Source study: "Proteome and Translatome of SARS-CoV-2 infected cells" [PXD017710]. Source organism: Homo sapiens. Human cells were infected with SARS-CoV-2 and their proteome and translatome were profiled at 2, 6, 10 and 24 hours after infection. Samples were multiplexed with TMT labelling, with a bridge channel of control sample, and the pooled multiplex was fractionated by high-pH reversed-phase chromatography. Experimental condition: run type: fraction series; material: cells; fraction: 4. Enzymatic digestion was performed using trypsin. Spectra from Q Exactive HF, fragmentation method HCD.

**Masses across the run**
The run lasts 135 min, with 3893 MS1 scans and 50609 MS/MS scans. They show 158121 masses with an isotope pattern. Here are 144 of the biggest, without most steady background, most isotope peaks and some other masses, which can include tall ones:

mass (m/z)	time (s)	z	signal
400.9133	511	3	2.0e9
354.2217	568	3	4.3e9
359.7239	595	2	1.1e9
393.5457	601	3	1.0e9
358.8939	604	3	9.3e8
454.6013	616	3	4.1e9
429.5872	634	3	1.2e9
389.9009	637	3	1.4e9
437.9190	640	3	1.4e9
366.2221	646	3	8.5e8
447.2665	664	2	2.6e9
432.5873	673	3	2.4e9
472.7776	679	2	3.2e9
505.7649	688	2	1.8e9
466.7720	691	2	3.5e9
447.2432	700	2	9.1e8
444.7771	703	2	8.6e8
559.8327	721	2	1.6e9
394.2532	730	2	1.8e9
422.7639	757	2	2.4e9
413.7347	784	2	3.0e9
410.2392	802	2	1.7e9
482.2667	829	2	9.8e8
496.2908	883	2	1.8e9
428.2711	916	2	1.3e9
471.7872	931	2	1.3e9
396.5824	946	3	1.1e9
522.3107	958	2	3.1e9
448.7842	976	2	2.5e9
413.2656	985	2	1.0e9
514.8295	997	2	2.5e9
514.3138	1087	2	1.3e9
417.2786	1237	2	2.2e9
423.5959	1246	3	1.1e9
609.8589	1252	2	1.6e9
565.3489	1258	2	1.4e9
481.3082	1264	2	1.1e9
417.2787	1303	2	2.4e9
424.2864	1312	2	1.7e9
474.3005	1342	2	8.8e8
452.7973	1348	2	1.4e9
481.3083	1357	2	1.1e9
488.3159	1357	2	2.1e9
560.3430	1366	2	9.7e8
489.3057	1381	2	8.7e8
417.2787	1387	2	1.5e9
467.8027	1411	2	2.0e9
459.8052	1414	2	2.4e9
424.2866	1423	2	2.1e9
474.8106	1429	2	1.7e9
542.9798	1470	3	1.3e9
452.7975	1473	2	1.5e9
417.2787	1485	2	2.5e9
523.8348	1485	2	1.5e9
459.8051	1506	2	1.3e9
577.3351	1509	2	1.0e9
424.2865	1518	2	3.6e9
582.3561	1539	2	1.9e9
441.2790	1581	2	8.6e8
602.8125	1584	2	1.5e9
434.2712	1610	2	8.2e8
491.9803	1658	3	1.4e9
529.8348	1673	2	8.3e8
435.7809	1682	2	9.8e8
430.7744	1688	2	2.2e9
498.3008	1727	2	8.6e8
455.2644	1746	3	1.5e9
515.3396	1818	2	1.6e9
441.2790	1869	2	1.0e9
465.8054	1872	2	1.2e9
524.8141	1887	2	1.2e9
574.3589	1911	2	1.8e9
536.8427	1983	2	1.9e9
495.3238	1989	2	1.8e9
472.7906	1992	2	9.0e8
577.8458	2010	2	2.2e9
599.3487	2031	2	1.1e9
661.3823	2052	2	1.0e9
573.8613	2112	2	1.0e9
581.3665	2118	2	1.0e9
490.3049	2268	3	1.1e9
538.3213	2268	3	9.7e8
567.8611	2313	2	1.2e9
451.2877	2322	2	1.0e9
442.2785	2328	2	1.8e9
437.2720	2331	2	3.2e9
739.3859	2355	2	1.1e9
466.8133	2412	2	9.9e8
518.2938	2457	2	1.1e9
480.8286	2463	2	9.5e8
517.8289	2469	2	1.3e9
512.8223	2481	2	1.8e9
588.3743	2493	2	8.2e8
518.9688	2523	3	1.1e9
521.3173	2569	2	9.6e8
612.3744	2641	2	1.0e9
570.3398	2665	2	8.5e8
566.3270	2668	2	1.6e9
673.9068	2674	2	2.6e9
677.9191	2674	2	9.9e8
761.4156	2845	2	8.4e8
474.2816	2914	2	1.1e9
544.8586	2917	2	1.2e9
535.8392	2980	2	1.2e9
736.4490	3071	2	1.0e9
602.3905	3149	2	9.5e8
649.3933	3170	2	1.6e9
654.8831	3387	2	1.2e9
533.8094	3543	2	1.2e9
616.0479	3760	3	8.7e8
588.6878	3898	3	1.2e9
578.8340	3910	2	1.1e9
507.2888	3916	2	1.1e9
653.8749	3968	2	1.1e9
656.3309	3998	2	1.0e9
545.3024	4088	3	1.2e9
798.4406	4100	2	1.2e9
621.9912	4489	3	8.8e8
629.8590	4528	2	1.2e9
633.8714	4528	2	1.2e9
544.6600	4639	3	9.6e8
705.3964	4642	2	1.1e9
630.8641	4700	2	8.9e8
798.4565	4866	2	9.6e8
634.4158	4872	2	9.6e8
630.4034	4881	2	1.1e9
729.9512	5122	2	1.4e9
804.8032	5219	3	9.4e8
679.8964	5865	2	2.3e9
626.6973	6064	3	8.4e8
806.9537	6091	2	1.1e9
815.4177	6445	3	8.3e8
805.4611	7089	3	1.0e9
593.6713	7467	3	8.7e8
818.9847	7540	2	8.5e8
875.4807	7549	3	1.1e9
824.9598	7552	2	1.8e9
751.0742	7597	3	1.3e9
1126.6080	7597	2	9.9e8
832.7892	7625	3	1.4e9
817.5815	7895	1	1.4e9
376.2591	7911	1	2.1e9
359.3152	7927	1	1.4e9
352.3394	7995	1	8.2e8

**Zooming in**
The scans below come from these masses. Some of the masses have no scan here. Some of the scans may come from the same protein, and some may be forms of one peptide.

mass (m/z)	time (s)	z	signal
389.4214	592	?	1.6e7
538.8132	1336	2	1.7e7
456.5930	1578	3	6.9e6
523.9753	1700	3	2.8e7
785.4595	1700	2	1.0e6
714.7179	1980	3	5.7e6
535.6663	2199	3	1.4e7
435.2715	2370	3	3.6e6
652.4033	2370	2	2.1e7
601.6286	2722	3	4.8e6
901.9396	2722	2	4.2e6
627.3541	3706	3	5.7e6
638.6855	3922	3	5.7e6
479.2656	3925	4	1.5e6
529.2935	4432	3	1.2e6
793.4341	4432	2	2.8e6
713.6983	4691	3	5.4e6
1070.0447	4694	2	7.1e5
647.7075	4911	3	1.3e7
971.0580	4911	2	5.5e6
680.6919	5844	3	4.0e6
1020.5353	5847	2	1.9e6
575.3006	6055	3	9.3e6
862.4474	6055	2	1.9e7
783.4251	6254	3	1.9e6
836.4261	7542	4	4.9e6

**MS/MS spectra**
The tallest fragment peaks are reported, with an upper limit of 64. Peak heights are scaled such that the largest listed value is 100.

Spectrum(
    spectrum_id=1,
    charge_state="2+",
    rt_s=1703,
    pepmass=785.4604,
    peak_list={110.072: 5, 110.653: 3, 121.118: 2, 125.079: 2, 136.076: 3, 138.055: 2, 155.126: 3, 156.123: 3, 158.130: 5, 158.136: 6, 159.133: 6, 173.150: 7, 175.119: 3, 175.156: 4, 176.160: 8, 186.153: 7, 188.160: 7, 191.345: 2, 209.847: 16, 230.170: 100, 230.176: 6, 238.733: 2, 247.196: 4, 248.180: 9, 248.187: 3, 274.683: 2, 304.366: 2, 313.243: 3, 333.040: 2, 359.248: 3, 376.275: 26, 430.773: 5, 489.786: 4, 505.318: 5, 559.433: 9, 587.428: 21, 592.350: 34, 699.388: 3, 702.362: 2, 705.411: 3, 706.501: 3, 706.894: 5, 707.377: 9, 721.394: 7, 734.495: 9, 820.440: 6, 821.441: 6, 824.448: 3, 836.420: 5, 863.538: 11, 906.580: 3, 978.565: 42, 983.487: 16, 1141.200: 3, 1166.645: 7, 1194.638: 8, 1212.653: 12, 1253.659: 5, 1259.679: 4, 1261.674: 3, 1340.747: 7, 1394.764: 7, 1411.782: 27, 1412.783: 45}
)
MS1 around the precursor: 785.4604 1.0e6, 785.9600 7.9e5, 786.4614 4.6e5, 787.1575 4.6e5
Call: [+229.1629]-K[+229.1629]FEDSEK[+229.1629]
Confidence: 99%
Source protein: Signal recognition particle receptor subunit alpha (SRPRA, P08240)
Peak assignments: intact tag at 230.170; y1-NH3 at 359.248; y1 at 376.275; b4²⁺ at 489.786; y2 at 505.318; a1 at 559.433; b1 at 587.428; y3 at 592.350; a2 at 706.501; y4 at 707.377; b2 at 734.495; y5 at 836.420; b3 at 863.538; b4 at 978.565; y6 at 983.487; a6 at 1166.645; b6 at 1194.638

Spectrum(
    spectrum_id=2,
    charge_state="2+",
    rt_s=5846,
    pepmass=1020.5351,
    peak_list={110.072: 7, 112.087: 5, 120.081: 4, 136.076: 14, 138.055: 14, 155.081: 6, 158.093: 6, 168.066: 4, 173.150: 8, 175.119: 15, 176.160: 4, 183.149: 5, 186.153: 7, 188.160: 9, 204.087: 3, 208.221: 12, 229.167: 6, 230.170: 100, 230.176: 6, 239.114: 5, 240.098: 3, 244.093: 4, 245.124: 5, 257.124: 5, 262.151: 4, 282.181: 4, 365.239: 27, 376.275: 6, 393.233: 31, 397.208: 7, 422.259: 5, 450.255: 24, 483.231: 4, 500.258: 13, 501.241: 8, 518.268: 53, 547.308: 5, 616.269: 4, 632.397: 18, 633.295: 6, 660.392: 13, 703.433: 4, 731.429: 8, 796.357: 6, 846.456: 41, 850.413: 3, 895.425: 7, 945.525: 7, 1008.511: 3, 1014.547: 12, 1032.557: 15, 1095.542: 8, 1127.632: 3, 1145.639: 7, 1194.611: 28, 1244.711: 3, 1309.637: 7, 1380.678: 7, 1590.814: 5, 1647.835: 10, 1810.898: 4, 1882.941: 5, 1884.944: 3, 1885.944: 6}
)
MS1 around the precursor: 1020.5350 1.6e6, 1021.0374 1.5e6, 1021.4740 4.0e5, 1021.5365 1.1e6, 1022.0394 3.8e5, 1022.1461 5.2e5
Call: [+229.1629]-YGPIADVSIVYDQQSR
Confidence: 99%
Source protein: Transformer-2 protein homolog beta (TRA2B, P62995)
Peak assignments: imm. R-NH3 at 112.087; imm. Y at 136.076; GP internal at 155.081; y1-NH3 at 158.093; y1 at 175.119; intact tag at 230.170; DQ internal at 244.093; y2-NH3 at 245.124; QQ internal at 257.124; y2 at 262.151; PIA internal at 282.181; a1 at 365.239; b1 at 393.233; PIAD internal at 397.208; a2 at 422.259; b2 at 450.255; y4-H2O at 500.258; y4-NH3 at 501.241; y4 at 518.268; b3 at 547.308; y5-NH3 at 616.269; a4 at 632.397; y5 at 633.295; b4 at 660.392; a5 at 703.433; b5 at 731.429; y6 at 796.357; b6 at 846.456; y7 at 895.425; b7 at 945.525; y8 at 1008.511; b8-H2O at 1014.547; b8 at 1032.557; y9 at 1095.542; b9-H2O at 1127.632; b9 at 1145.639; y10 at 1194.611; b10 at 1244.711; y11 at 1309.637; y12 at 1380.678; y14 at 1590.814; y15 at 1647.835

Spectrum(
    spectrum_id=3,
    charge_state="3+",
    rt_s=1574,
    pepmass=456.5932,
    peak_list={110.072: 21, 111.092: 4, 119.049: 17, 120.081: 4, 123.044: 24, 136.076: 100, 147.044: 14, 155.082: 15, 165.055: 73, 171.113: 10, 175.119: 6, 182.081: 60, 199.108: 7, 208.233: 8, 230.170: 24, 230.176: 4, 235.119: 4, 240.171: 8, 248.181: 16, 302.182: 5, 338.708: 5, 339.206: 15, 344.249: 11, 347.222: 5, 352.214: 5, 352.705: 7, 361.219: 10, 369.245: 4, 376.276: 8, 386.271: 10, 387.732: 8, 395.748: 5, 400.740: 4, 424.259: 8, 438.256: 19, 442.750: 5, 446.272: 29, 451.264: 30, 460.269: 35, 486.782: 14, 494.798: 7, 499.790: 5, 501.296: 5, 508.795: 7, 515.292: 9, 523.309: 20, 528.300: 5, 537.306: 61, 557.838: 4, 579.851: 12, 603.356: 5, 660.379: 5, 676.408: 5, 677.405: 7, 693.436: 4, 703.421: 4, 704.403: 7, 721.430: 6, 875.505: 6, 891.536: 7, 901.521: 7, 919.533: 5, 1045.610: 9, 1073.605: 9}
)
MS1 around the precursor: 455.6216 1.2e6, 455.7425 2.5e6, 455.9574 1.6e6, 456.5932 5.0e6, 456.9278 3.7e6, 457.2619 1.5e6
Call: [+229.1629]-RPHTPTPGIY
Confidence: 99%
Source protein: Transformer-2 protein homolog beta (TRA2B, P62995)
Peak assignments: imm. H at 110.072; imm. Y at 136.076; PG internal at 155.082; GI internal at 171.113; y1 at 182.081; TP internal at 199.108; intact tag at 230.170; PH internal at 235.119; b3-NH3²⁺ at 302.182; b4-H2O²⁺ at 352.214; b4-NH3²⁺ at 352.705; b4²⁺ at 361.219; b1 at 386.271; b5-H2O²⁺ at 400.740; b6-H2O²⁺ at 451.264; b6²⁺ at 460.269; b7-H2O²⁺ at 499.790; b7²⁺ at 508.795; b8-H2O²⁺ at 528.300; b8²⁺ at 537.306; b3-NH3 at 603.356; a4 at 693.436; b4-H2O at 703.421; b4-NH3 at 704.403; b4 at 721.430; a6 at 891.536; b6-H2O at 901.521; b6 at 919.533; a8 at 1045.610; b8 at 1073.605

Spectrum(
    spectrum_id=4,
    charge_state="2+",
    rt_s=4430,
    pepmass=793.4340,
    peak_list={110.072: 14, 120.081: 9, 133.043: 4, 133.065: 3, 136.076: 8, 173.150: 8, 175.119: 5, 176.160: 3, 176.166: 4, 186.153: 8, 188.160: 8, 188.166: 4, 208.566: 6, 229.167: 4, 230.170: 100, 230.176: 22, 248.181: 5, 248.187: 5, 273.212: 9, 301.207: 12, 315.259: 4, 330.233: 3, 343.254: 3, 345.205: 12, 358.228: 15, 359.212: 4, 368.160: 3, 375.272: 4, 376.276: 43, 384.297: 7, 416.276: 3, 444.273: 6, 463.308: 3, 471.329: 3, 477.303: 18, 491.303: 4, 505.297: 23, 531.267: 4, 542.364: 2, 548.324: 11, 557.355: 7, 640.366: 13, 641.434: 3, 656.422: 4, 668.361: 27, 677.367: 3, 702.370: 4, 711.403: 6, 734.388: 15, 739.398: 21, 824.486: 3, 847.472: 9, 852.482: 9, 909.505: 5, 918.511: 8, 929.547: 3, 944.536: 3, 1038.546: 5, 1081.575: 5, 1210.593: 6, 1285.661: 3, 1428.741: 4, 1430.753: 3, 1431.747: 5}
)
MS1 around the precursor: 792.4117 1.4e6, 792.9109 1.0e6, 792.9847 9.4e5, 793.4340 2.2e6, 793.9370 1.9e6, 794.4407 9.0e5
Call: [+229.1629]-AGFYALGEGDK[+229.1629]
Confidence: 99%
Source protein: E3 ubiquitin-protein ligase XIAP (XIAP, P98170)
Peak assignments: imm. F at 120.081; imm. Y at 136.076; intact tag at 230.170; a1 at 273.212; b1 at 301.207; a2 at 330.233; b2 at 358.228; GFY internal at 368.160; y1 at 376.276; a3 at 477.303; y2 at 491.303; b3 at 505.297; y3 at 548.324; a4 at 640.366; b4 at 668.361; y4 at 677.367; a5 at 711.403; y5 at 734.388; b5 at 739.398; a6 at 824.486; y6 at 847.472; b6 at 852.482; b7 at 909.505; y7 at 918.511; b8 at 1038.546; y8 at 1081.575; b10 at 1210.593; y10 at 1285.661

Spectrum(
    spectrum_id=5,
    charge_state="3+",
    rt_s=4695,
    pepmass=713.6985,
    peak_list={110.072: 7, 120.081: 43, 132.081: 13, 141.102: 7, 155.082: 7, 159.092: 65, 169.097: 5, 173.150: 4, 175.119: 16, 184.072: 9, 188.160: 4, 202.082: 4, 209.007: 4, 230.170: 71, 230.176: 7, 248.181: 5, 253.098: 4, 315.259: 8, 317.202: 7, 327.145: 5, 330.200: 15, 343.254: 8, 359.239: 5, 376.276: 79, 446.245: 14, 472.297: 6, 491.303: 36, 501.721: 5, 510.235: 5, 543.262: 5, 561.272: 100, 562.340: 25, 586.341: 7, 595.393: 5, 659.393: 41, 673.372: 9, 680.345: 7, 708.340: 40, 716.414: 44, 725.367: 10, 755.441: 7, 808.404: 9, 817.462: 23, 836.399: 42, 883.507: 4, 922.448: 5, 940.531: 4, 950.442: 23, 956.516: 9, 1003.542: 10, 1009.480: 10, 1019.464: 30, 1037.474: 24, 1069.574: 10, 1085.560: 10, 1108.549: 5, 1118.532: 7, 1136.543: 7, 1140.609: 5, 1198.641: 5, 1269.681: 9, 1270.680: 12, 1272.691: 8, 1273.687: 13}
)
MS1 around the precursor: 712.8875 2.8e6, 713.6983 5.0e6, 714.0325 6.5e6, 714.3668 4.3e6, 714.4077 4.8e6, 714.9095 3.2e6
Call: [+229.1629]-SEDFQNSVWTGPADK[+229.1629]
Confidence: 99%
Source protein: Elongation factor-like GTPase 1 (EFL1, Q7Z2Z2)
Peak assignments: imm. F at 120.081; PA-CO internal at 141.102; GP internal at 155.082; imm. W at 159.092; PA internal at 169.097; NS-H2O internal at 184.072; NS internal at 202.082; intact tag at 230.170; b1 at 317.202; y4²⁺ at 330.200; y1 at 376.276; b2 at 446.245; y2 at 491.303; b3-H2O at 543.262; b3 at 561.272; y3 at 562.340; y4 at 659.393; a4 at 680.345; b4 at 708.340; y5 at 716.414; a5 at 808.404; y6 at 817.462; b5 at 836.399; a6 at 922.448; b6 at 950.442; y7 at 1003.542; a7 at 1009.480; b7-H2O at 1019.464; b7 at 1037.474; a8 at 1108.549; b8-H2O at 1118.532; b8 at 1136.543
Likely co-fragmented peptide: [+229.1629]-LENSPLGEALR, 2+, precursor 714.41. Ions: y1 at 175.119; y3 at 359.239; b2 at 472.297; b3 at 586.341; b4 at 673.372; y7 at 755.441; b6 at 883.507; b7 at 940.531; y9 at 956.516; b8 at 1069.574; y10 at 1085.560; b9 at 1140.609

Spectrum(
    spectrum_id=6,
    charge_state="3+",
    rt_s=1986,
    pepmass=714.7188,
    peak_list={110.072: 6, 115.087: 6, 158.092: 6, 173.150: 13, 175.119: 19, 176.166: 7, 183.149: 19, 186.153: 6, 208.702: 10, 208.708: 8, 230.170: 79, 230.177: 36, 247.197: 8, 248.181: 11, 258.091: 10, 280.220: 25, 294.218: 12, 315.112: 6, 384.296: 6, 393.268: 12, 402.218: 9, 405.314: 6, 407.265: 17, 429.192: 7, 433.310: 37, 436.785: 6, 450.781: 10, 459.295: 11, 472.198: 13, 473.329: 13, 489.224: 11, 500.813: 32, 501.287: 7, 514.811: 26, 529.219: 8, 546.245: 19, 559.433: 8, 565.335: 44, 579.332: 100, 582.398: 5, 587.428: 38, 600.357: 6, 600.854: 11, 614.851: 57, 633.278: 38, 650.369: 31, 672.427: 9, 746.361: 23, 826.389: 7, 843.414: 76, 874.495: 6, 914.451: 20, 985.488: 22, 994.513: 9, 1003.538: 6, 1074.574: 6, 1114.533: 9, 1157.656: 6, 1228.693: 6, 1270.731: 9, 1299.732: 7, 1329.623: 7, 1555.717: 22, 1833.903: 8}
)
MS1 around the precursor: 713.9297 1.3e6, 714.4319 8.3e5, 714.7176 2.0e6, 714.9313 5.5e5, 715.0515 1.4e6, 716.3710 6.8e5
Call: [+229.1629]-K[+229.1629]PESQEAAPLSGPC[+57.0215]GR
Confidence: 99%
Source protein: Testisin (PRSS21, Q9Y6M0)
Peak assignments: y1-NH3 at 158.092; y1 at 175.119; intact tag at 230.170; PC[+57.0215] internal at 258.091; b1²⁺ at 294.218; GPC[+57.0215] internal at 315.112; b3²⁺ at 407.265; b4²⁺ at 450.781; y4-NH3 at 472.198; y4 at 489.224; b5²⁺ at 514.811; y5-NH3 at 529.219; y5 at 546.245; a1 at 559.433; b6²⁺ at 579.332; b1 at 587.428; b7²⁺ at 614.851; y6 at 633.278; b8²⁺ at 650.369; y7 at 746.361; y8-NH3 at 826.389; y8 at 843.414; y9 at 914.451; y10 at 985.488; y11 at 1114.533; b6 at 1157.656; b7 at 1228.693; b8 at 1299.732; y13 at 1329.623; y15 at 1555.717

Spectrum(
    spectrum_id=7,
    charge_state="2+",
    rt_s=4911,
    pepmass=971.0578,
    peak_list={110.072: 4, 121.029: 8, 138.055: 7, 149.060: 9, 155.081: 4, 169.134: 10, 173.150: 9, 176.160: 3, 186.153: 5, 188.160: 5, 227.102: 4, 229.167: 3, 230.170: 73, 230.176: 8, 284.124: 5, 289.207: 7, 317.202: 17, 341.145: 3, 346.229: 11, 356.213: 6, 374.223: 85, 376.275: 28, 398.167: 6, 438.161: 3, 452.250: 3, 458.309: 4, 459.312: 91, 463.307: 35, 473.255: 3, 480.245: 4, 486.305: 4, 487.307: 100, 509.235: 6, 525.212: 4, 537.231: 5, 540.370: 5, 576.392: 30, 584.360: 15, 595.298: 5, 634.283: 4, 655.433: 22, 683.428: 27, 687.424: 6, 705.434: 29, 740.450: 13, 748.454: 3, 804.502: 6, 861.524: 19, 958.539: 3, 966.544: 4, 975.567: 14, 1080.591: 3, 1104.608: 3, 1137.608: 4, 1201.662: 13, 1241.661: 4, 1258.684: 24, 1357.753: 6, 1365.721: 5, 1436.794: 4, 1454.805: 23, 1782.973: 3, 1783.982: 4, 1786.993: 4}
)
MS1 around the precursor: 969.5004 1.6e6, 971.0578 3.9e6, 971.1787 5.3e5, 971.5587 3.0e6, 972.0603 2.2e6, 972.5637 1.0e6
Call: [+229.1629]-SGLPVGPENGVELSK[+229.1629]
Confidence: 99%
Source protein: Signal recognition particle receptor subunit alpha (SRPRA, P08240)
Peak assignments: GP internal at 155.081; PE internal at 227.102; intact tag at 230.170; GPE internal at 284.124; a1 at 289.207; b1 at 317.202; PEN internal at 341.145; a2 at 346.229; b2-H2O at 356.213; b2 at 374.223; y1 at 376.275; GPEN internal at 398.167; a3 at 459.312; y2 at 463.307; PVGPE internal at 480.245; b3 at 487.307; y3 at 576.392; b4 at 584.360; a5 at 655.433; b5 at 683.428; y4-H2O at 687.424; y4 at 705.434; b6 at 740.450; y5 at 804.502; y6 at 861.524; y7-NH3 at 958.539; b8 at 966.544; y7 at 975.567; b9 at 1080.591; y8 at 1104.608; b10 at 1137.608; y9 at 1201.662; y10-NH3 at 1241.661; y10 at 1258.684; y11 at 1357.753; b12 at 1365.721; y12-H2O at 1436.794; y12 at 1454.805

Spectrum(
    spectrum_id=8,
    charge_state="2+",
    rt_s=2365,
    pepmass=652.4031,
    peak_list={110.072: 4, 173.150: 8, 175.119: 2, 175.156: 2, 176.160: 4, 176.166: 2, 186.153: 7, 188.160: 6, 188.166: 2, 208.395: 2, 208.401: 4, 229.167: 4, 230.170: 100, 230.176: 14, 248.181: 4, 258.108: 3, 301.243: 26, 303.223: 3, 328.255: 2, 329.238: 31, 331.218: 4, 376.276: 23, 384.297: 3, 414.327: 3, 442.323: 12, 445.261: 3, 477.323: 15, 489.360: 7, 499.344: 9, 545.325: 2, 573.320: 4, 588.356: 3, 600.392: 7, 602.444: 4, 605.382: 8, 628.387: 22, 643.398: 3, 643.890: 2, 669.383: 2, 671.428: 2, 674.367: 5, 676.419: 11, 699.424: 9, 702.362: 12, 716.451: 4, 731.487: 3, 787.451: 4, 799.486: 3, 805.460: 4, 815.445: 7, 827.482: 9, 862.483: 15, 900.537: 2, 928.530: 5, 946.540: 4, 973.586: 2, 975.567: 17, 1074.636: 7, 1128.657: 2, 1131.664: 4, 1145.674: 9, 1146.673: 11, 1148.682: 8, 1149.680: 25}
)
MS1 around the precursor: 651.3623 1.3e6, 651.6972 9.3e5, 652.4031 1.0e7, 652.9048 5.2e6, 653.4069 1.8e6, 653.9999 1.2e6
Call: [+229.1629]-VLGEAQTK[+229.1629]
Confidence: 99%
Source protein: Myb-binding protein 1A (MYBBP1A, Q9BQG0)
Peak assignments: intact tag at 230.170; GEA internal at 258.108; a1 at 301.243; b1 at 329.238; y1 at 376.276; a2 at 414.327; b2 at 442.323; y2 at 477.323; b3 at 499.344; y3-NH3 at 588.356; a4 at 600.392; y3 at 605.382; b4 at 628.387; prec-H2O²⁺ at 643.398; prec-NH3²⁺ at 643.890; a5 at 671.428; y4 at 676.419; b5 at 699.424; y5-H2O at 787.451; a6 at 799.486; y5 at 805.460; b6 at 827.482; y6 at 862.483; a7 at 900.537; b7 at 928.530; y7 at 975.567

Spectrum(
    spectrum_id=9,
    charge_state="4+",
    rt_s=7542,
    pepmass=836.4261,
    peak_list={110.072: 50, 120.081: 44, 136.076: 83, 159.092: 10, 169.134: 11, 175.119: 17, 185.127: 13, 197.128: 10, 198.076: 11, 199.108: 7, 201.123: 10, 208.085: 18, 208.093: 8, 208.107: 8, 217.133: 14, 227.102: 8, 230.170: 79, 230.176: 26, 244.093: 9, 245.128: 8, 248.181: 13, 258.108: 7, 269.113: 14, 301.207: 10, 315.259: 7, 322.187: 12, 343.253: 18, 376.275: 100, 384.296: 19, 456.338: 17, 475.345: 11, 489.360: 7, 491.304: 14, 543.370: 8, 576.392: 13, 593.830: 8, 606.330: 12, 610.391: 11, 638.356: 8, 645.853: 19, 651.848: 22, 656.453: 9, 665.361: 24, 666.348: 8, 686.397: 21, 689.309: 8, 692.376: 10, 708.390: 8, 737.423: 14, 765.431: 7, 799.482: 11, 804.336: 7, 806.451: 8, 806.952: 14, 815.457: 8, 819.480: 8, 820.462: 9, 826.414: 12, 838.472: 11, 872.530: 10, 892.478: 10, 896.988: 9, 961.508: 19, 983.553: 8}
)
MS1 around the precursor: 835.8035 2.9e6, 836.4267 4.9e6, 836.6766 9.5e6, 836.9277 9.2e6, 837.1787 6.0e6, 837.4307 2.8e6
Call: [+229.1629]-AIYDIERPDLITYEPFYTSGYDDK[+229.1629]
Confidence: 90%
Source protein: Actin-binding LIM protein 1 (ABLIM1, O14639)
Peak assignments: imm. F at 120.081; imm. Y at 136.076; intact tag at 230.170; b1 at 301.207; y1 at 376.275; y2 at 491.304; y3 at 606.330; b9²⁺ at 651.848; b4 at 692.376; b10²⁺ at 708.390; b12-H2O²⁺ at 806.451; b12-H2O²⁺+i at 806.952; b12²⁺ at 815.457; y5 at 826.414; b13²⁺ at 896.988; b14²⁺ at 961.508

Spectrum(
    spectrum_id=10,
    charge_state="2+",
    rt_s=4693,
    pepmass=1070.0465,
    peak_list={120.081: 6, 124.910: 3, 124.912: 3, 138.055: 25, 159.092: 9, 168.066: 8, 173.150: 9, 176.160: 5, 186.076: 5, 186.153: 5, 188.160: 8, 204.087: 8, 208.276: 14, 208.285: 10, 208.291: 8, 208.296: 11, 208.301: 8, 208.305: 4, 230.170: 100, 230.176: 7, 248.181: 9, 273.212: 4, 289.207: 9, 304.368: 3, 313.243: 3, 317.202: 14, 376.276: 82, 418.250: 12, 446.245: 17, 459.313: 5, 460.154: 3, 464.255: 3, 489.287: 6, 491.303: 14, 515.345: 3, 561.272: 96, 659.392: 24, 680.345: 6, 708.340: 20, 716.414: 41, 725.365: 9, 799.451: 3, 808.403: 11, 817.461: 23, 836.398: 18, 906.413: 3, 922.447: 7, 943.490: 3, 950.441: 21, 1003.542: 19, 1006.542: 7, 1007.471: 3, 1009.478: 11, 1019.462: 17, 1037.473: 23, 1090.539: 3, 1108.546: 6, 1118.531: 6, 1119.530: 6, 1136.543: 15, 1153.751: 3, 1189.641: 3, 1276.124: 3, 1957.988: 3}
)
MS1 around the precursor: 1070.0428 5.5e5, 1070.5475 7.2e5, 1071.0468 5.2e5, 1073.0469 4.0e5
The same neutral mass as scan 5, in a different charge state and at about the same time. The peaks in common include that scan's b7, b8, y1, y2, y4, y5, y6 and y7.
Call: [+229.1629]-SEDFQNSVWTGPADK[+229.1629]
Confidence: 99%
Source protein: Elongation factor-like GTPase 1 (EFL1, Q7Z2Z2)
Peak assignments: imm. F at 120.081; imm. W at 159.092; intact tag at 230.170; a1 at 289.207; b1 at 317.202; y1 at 376.276; a2 at 418.250; b2 at 446.245; y2 at 491.303; b3 at 561.272; y4 at 659.392; a4 at 680.345; b4 at 708.340; y5 at 716.414; y6-H2O at 799.451; a5 at 808.403; y6 at 817.461; b5 at 836.398; a6 at 922.447; b6 at 950.441; y7 at 1003.542; a7 at 1009.478; b7-H2O at 1019.462; b7 at 1037.473; a8 at 1108.546; b8-H2O at 1118.531; b8-H2O+i at 1119.530; b8 at 1136.543; y9 at 1189.641

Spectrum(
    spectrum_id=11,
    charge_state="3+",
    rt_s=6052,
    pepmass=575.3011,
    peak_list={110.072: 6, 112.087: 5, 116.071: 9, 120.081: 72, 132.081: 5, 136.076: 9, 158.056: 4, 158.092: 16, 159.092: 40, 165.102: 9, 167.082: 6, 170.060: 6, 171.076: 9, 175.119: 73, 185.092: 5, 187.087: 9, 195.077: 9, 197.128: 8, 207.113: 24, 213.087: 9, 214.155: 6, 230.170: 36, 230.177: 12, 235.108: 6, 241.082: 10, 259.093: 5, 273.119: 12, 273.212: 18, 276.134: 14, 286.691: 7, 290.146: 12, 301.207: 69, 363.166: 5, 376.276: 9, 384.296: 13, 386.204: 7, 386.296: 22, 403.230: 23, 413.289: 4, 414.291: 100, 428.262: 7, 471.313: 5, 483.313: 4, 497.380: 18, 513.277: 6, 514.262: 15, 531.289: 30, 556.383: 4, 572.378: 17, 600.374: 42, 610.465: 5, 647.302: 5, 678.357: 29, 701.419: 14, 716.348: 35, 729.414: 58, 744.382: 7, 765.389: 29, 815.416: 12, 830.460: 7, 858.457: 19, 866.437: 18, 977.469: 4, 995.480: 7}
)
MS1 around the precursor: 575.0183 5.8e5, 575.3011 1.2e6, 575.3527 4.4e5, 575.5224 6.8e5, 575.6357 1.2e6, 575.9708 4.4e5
Call: [+229.1629]-ALWEETSFQLDR
Confidence: 99%
Source protein: Phosphoribosylformylglycinamidine synthase (PFAS, O15067)
Peak assignments: imm. R-NH3 at 112.087; imm. F at 120.081; y1-NH3 at 158.092; imm. W at 159.092; y1 at 175.119; SF-CO internal at 207.113; intact tag at 230.170; SF internal at 235.108; EE-H2O internal at 241.082; EE internal at 259.093; y2-NH3 at 273.119; a1 at 273.212; FQ internal at 276.134; y2 at 290.146; b1 at 301.207; SFQ internal at 363.166; y3-NH3 at 386.204; a2 at 386.296; y3 at 403.230; b2 at 414.291; y4-H2O at 513.277; y4-NH3 at 514.262; y4 at 531.289; a3 at 572.378; b3 at 600.374; y5 at 678.357; a4 at 701.419; b4 at 729.414; y6 at 765.389; a5 at 830.460; b5 at 858.457; y7 at 866.437; y8-H2O at 977.469; y8 at 995.480

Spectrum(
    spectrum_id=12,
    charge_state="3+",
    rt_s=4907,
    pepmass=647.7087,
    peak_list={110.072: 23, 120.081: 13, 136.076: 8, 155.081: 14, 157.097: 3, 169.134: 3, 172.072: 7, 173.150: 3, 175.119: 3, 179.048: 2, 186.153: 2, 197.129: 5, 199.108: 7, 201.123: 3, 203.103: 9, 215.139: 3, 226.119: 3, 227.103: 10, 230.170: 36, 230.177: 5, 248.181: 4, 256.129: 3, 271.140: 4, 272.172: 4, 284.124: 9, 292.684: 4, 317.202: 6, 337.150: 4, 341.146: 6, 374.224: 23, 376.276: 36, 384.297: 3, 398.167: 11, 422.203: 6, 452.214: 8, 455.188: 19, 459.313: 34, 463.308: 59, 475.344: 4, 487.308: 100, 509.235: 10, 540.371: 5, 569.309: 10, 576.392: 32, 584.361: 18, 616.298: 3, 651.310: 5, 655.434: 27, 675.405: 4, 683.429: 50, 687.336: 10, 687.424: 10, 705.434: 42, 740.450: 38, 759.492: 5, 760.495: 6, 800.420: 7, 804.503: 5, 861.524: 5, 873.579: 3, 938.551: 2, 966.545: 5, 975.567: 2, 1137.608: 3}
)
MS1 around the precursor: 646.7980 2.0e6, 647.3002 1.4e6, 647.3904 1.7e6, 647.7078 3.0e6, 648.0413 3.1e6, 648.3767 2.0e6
The same neutral mass as scan 7, in a different charge state and at about the same time. Shared peaks include that scan's b10, y1, y2, y3, y4, y5, y6 and y7.
Call: [+229.1629]-SGLPVGPENGVELSK[+229.1629]
Confidence: 99%
Source protein: Signal recognition particle receptor subunit alpha (SRPRA, P08240)
Peak assignments: GP internal at 155.081; VG internal at 157.097; PV-CO internal at 169.134; NG internal at 172.072; PV internal at 197.129; PE-CO internal at 199.108; LS internal at 201.123; PE internal at 227.103; intact tag at 230.170; NGV internal at 271.140; GPE internal at 284.124; b1 at 317.202; PEN internal at 341.146; b2 at 374.224; y1 at 376.276; GPEN internal at 398.167; a3 at 459.313; y2 at 463.308; b3 at 487.308; y3 at 576.392; b4 at 584.361; a5 at 655.434; b5 at 683.429; y4-H2O at 687.424; y4 at 705.434; b6 at 740.450; y5 at 804.503; y6 at 861.524; a8 at 938.551; b8 at 966.545; y7 at 975.567; b10 at 1137.608

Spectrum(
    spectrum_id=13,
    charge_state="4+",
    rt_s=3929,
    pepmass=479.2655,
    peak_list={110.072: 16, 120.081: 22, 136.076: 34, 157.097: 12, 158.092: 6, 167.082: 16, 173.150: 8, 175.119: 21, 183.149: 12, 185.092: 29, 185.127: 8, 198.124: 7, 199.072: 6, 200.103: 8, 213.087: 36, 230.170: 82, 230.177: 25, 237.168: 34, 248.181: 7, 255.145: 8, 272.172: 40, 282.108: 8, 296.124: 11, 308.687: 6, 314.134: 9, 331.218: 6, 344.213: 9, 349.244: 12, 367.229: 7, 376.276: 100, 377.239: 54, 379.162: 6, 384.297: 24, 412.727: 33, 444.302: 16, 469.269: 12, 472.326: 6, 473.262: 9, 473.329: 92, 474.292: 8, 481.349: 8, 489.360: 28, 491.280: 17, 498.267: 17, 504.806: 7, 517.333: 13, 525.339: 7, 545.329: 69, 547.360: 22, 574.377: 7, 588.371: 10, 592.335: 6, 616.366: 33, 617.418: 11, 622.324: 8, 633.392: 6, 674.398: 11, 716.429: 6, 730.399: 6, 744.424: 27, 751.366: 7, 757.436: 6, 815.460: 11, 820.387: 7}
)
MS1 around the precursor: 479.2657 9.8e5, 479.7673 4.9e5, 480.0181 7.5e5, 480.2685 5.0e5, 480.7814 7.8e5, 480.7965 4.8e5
Call: [+229.1629]-FPAAQAPDPSETPK[+229.1629]
Confidence: 99%
Source protein: Actin-binding LIM protein 1 (ABLIM1, O14639)
Peak assignments: imm. F at 120.081; intact tag at 230.170; y2²⁺ at 237.168; PSE-H2O internal at 296.124; PSE internal at 314.134; a1 at 349.244; y1 at 376.276; b1 at 377.239; y2 at 473.329; b2 at 474.292; a3 at 517.333; b3 at 545.329; y3 at 574.377; a4 at 588.371; b4 at 616.366; a5 at 716.429; b5 at 744.424; b6 at 815.460

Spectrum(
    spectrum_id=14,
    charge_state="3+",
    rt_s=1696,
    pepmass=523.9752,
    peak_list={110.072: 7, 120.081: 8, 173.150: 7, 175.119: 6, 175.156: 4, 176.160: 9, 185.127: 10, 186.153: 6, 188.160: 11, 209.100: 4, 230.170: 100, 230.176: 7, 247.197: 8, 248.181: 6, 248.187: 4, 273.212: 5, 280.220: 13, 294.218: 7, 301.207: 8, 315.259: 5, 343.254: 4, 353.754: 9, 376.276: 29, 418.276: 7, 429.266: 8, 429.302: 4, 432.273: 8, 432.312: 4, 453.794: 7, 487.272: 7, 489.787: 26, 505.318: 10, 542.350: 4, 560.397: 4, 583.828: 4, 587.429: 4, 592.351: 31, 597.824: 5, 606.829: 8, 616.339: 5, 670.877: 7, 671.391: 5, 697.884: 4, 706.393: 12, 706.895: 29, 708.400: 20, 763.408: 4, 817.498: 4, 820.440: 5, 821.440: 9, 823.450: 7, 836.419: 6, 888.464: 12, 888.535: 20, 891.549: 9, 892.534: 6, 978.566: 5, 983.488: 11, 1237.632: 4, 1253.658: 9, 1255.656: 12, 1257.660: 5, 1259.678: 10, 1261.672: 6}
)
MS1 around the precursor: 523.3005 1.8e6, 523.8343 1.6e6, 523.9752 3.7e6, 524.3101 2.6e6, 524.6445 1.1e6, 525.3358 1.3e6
The same neutral mass as scan 1, at another charge and at about the same time. The peaks in common include scan 1's b1, b4, b4²⁺, y1, y2, y3, y5 and y6.
Call: [+229.1629]-K[+229.1629]FEDSEK[+229.1629]
Confidence: 99%
Source protein: Signal recognition particle receptor subunit alpha (SRPRA, P08240)
Peak assignments: imm. F at 120.081; intact tag at 230.170; b1²⁺ at 294.218; y1 at 376.276; b3²⁺ at 432.273; b4²⁺ at 489.787; y2 at 505.318; b1 at 587.429; y3 at 592.351; b6²⁺ at 597.824; y5 at 836.419; b4 at 978.566; y6 at 983.488

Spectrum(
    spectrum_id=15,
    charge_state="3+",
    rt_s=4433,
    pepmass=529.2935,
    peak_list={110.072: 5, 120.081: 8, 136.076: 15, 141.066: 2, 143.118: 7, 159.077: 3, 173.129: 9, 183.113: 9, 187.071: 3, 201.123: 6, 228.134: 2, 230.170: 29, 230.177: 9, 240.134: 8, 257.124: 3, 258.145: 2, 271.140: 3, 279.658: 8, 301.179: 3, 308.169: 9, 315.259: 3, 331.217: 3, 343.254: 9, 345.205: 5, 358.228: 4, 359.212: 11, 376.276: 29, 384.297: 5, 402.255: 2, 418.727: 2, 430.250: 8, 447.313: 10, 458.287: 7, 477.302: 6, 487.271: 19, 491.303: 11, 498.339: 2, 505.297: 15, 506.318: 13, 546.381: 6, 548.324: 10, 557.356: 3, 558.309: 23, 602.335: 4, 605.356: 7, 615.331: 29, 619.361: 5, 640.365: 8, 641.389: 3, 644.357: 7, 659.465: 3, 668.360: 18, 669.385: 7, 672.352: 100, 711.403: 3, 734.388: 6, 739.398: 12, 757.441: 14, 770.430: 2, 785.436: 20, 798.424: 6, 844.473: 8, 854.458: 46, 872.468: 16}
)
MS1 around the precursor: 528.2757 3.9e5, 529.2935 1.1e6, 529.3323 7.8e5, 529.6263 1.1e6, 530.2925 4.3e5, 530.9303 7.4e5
Same neutral mass as scan 4, at another charge and at about the same time. Shared peaks include scan 4's b2, b3, b4, b5, y1, y2, y3 and y5.
Call: [+229.1629]-AGFYALGEGDK[+229.1629]
Confidence: 99%
Source protein: E3 ubiquitin-protein ligase XIAP (XIAP, P98170)
Peak assignments: imm. F at 120.081; imm. Y at 136.076; intact tag at 230.170; b2 at 358.228; y1 at 376.276; a3 at 477.302; y2 at 491.303; b3 at 505.297; y3 at 548.324; a4 at 640.365; b4 at 668.360; a5 at 711.403; y5 at 734.388; b5 at 739.398

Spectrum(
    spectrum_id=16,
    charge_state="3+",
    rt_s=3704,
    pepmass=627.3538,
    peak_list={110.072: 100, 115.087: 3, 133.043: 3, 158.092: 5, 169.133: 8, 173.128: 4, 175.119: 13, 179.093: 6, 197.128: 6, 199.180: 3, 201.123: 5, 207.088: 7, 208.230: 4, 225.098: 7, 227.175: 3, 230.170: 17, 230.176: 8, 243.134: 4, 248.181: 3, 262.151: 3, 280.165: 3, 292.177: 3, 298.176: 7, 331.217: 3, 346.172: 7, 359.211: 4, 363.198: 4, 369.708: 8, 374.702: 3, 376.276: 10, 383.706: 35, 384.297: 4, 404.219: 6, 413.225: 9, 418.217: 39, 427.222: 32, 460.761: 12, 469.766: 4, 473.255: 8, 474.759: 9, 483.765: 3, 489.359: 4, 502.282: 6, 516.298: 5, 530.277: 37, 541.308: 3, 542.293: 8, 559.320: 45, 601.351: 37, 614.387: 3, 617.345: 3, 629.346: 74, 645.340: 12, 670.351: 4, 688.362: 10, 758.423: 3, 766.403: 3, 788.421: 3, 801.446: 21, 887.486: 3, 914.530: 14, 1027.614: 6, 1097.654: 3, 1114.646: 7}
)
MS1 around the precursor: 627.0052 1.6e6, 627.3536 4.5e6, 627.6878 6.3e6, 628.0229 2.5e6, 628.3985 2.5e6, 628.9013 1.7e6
Call: [+229.1629]-ENGVHSLIIEPVTSR
Confidence: 99%
Source protein: Palladin (PALLD, Q8WX93)
Peak assignments: imm. H at 110.072; y1-NH3 at 158.092; PV-CO internal at 169.133; SL-CO internal at 173.128; y1 at 175.119; PV internal at 197.128; LI-CO internal at 199.180; SL internal at 201.123; HS-H2O internal at 207.088; HS internal at 225.098; LI internal at 227.175; intact tag at 230.170; IE internal at 243.134; y2 at 262.151; y5²⁺ at 280.165; PVT internal at 298.176; a1 at 331.217; y3-NH3 at 346.172; b1 at 359.211; y3 at 363.198; b5-H2O²⁺ at 374.702; b5²⁺ at 383.706; b6-H2O²⁺ at 418.217; b6²⁺ at 427.222; b2 at 473.255; b7-H2O²⁺ at 474.759; b7²⁺ at 483.765; a3 at 502.282; b3 at 530.277; y5-H2O at 541.308; y5-NH3 at 542.293; y5 at 559.320; a4 at 601.351; y11-H2O²⁺ at 617.345; b4 at 629.346; y6-H2O at 670.351; y6 at 688.362; b5 at 766.403; y7 at 801.446; y8 at 914.530; y9 at 1027.614; y10 at 1114.646

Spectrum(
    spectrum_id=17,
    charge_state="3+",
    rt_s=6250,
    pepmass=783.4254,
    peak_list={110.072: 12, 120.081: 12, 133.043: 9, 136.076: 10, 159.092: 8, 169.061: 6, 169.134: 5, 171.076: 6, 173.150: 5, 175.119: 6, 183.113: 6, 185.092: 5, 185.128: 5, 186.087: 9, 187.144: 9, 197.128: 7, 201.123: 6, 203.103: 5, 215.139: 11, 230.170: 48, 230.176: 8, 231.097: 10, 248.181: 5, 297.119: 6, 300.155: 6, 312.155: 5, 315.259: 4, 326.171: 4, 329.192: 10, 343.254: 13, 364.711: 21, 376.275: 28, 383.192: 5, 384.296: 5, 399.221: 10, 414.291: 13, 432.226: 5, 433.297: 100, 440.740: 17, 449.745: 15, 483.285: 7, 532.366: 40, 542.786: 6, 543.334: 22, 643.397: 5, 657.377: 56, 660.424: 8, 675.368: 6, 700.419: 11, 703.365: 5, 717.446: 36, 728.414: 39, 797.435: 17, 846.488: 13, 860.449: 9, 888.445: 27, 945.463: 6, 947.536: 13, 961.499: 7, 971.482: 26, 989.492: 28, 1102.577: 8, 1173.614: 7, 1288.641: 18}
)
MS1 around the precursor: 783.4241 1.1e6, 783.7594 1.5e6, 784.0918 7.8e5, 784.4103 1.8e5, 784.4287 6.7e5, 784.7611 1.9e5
Call: [+229.1629]-LAENAC[+57.0215]TLADLTEGQVGK[+229.1629]
Confidence: 99%
Source protein: DNA-directed RNA polymerase III subunit RPC4 (POLR3D, P05423)
Peak assignments: imm. C(cam) at 133.043; LA internal at 185.128; NA internal at 186.087; TL-CO internal at 187.144; TL-H2O internal at 197.128; TE-CO internal at 203.103; TL internal at 215.139; intact tag at 230.170; TE internal at 231.097; LAD internal at 300.155; a1 at 315.259; b1 at 343.254; y1 at 376.275; b2 at 414.291; y2 at 433.297; y3 at 532.366; b3 at 543.334; y4-NH3 at 643.397; b4 at 657.377; y4 at 660.424; y5-NH3 at 700.419; y5 at 717.446; b5 at 728.414; y6 at 846.488; a6 at 860.449; b6 at 888.445; y7 at 947.536; a7 at 961.499; b7-H2O at 971.482; b7 at 989.492; b8 at 1102.577; b9 at 1173.614; b10 at 1288.641

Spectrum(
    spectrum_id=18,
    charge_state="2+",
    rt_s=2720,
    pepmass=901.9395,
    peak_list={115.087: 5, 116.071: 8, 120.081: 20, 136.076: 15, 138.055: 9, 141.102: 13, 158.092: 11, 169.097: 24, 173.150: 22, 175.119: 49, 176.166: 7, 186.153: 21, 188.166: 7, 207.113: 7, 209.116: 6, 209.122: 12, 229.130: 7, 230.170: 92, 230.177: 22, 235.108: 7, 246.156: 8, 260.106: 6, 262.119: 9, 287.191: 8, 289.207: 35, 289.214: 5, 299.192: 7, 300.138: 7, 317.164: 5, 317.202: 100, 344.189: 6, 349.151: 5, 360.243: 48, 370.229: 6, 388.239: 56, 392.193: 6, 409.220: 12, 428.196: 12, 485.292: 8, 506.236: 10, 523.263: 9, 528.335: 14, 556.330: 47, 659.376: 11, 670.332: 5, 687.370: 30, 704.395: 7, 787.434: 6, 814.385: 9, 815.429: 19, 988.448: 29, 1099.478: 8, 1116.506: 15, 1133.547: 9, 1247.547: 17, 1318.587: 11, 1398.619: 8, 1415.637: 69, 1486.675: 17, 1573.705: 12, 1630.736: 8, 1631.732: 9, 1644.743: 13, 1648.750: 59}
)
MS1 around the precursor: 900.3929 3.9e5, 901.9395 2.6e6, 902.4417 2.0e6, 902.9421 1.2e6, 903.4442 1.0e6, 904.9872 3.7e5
Call: [+229.1629]-SAPAMQSSGSFNYAR
Confidence: 99%
Source protein: Palladin (PALLD, Q8WX93)
Peak assignments: imm. F at 120.081; imm. Y at 136.076; AP-CO internal at 141.102; y1-NH3 at 158.092; AP internal at 169.097; y1 at 175.119; SF-CO internal at 207.113; y2-NH3 at 229.130; intact tag at 230.170; SF internal at 235.108; y2 at 246.156; MQ internal at 260.106; FN internal at 262.119; a1 at 289.207; PAM internal at 300.138; b1 at 317.202; SFN internal at 349.151; a2 at 360.243; b2-H2O at 370.229; b2 at 388.239; y3-NH3 at 392.193; y3 at 409.220; PAMQ internal at 428.196; b3 at 485.292; y4-NH3 at 506.236; y4 at 523.263; a4 at 528.335; b4 at 556.330; a5 at 659.376; y5 at 670.332; b5 at 687.370; a6 at 787.434; y7 at 814.385; b6 at 815.429; y9 at 988.448; y10-NH3 at 1099.478; y10 at 1116.506; b10 at 1133.547; y11 at 1247.547; y12 at 1318.587; y13-NH3 at 1398.619; y13 at 1415.637; y14 at 1486.675

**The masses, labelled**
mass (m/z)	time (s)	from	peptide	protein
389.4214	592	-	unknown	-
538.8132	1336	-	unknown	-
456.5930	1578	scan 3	[+229.1629]-RPHTPTPGIY	TRA2B
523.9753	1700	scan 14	[+229.1629]-K[+229.1629]FEDSEK[+229.1629]	SRPRA
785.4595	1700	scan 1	[+229.1629]-K[+229.1629]FEDSEK[+229.1629]	SRPRA
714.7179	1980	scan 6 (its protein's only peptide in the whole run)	[+229.1629]-K[+229.1629]PESQEAAPLSGPC[+57.0215]GR	PRSS21 (rests on one peptide)
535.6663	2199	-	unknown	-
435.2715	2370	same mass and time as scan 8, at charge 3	[+229.1629]-VLGEAQTK[+229.1629]	MYBBP1A
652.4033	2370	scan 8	[+229.1629]-VLGEAQTK[+229.1629]	MYBBP1A
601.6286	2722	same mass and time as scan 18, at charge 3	[+229.1629]-SAPAMQSSGSFNYAR	PALLD
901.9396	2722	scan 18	[+229.1629]-SAPAMQSSGSFNYAR	PALLD
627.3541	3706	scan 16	[+229.1629]-ENGVHSLIIEPVTSR	PALLD
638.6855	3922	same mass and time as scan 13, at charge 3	[+229.1629]-FPAAQAPDPSETPK[+229.1629]	ABLIM1
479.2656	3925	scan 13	[+229.1629]-FPAAQAPDPSETPK[+229.1629]	ABLIM1
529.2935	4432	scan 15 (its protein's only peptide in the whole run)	[+229.1629]-AGFYALGEGDK[+229.1629]	XIAP (rests on one peptide)
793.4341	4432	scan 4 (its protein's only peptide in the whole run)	[+229.1629]-AGFYALGEGDK[+229.1629]	XIAP (rests on one peptide)
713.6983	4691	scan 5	[+229.1629]-SEDFQNSVWTGPADK[+229.1629]	EFL1
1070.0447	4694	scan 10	[+229.1629]-SEDFQNSVWTGPADK[+229.1629]	EFL1
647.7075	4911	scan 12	[+229.1629]-SGLPVGPENGVELSK[+229.1629]	SRPRA
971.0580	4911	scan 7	[+229.1629]-SGLPVGPENGVELSK[+229.1629]	SRPRA
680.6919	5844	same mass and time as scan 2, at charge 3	[+229.1629]-YGPIADVSIVYDQQSR	TRA2B
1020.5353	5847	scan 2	[+229.1629]-YGPIADVSIVYDQQSR	TRA2B
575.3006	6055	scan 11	[+229.1629]-ALWEETSFQLDR	PFAS
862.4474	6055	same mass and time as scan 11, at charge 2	[+229.1629]-ALWEETSFQLDR	PFAS
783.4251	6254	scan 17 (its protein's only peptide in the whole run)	[+229.1629]-LAENAC[+57.0215]TLADLTEGQVGK[+229.1629]	POLR3D (rests on one peptide)
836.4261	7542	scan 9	[+229.1629]-AIYDIERPDLITYEPFYTSGYDDK[+229.1629]	ABLIM1

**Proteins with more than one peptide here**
- Scans 1, 7, 12 and 14: 2 peptides of Signal recognition particle receptor subunit alpha (SRPRA, P08240). These scans cover residues 138-144 and 192-206 of its 638 residues.
- Scans 2 and 3: 2 peptides of Transformer-2 protein homolog beta (TRA2B, P62995). These scans cover residues 141-156 and 198-207 of its 288 residues.
- Scans 9 and 13: 2 peptides of Actin-binding LIM protein 1 (ABLIM1, O14639). These scans cover residues 394-417 and 550-563 of its 778 residues.
- Scans 16 and 18: 2 peptides of Palladin (PALLD, Q8WX93). These scans cover residues 719-733 and 1187-1201 of its 1383 residues.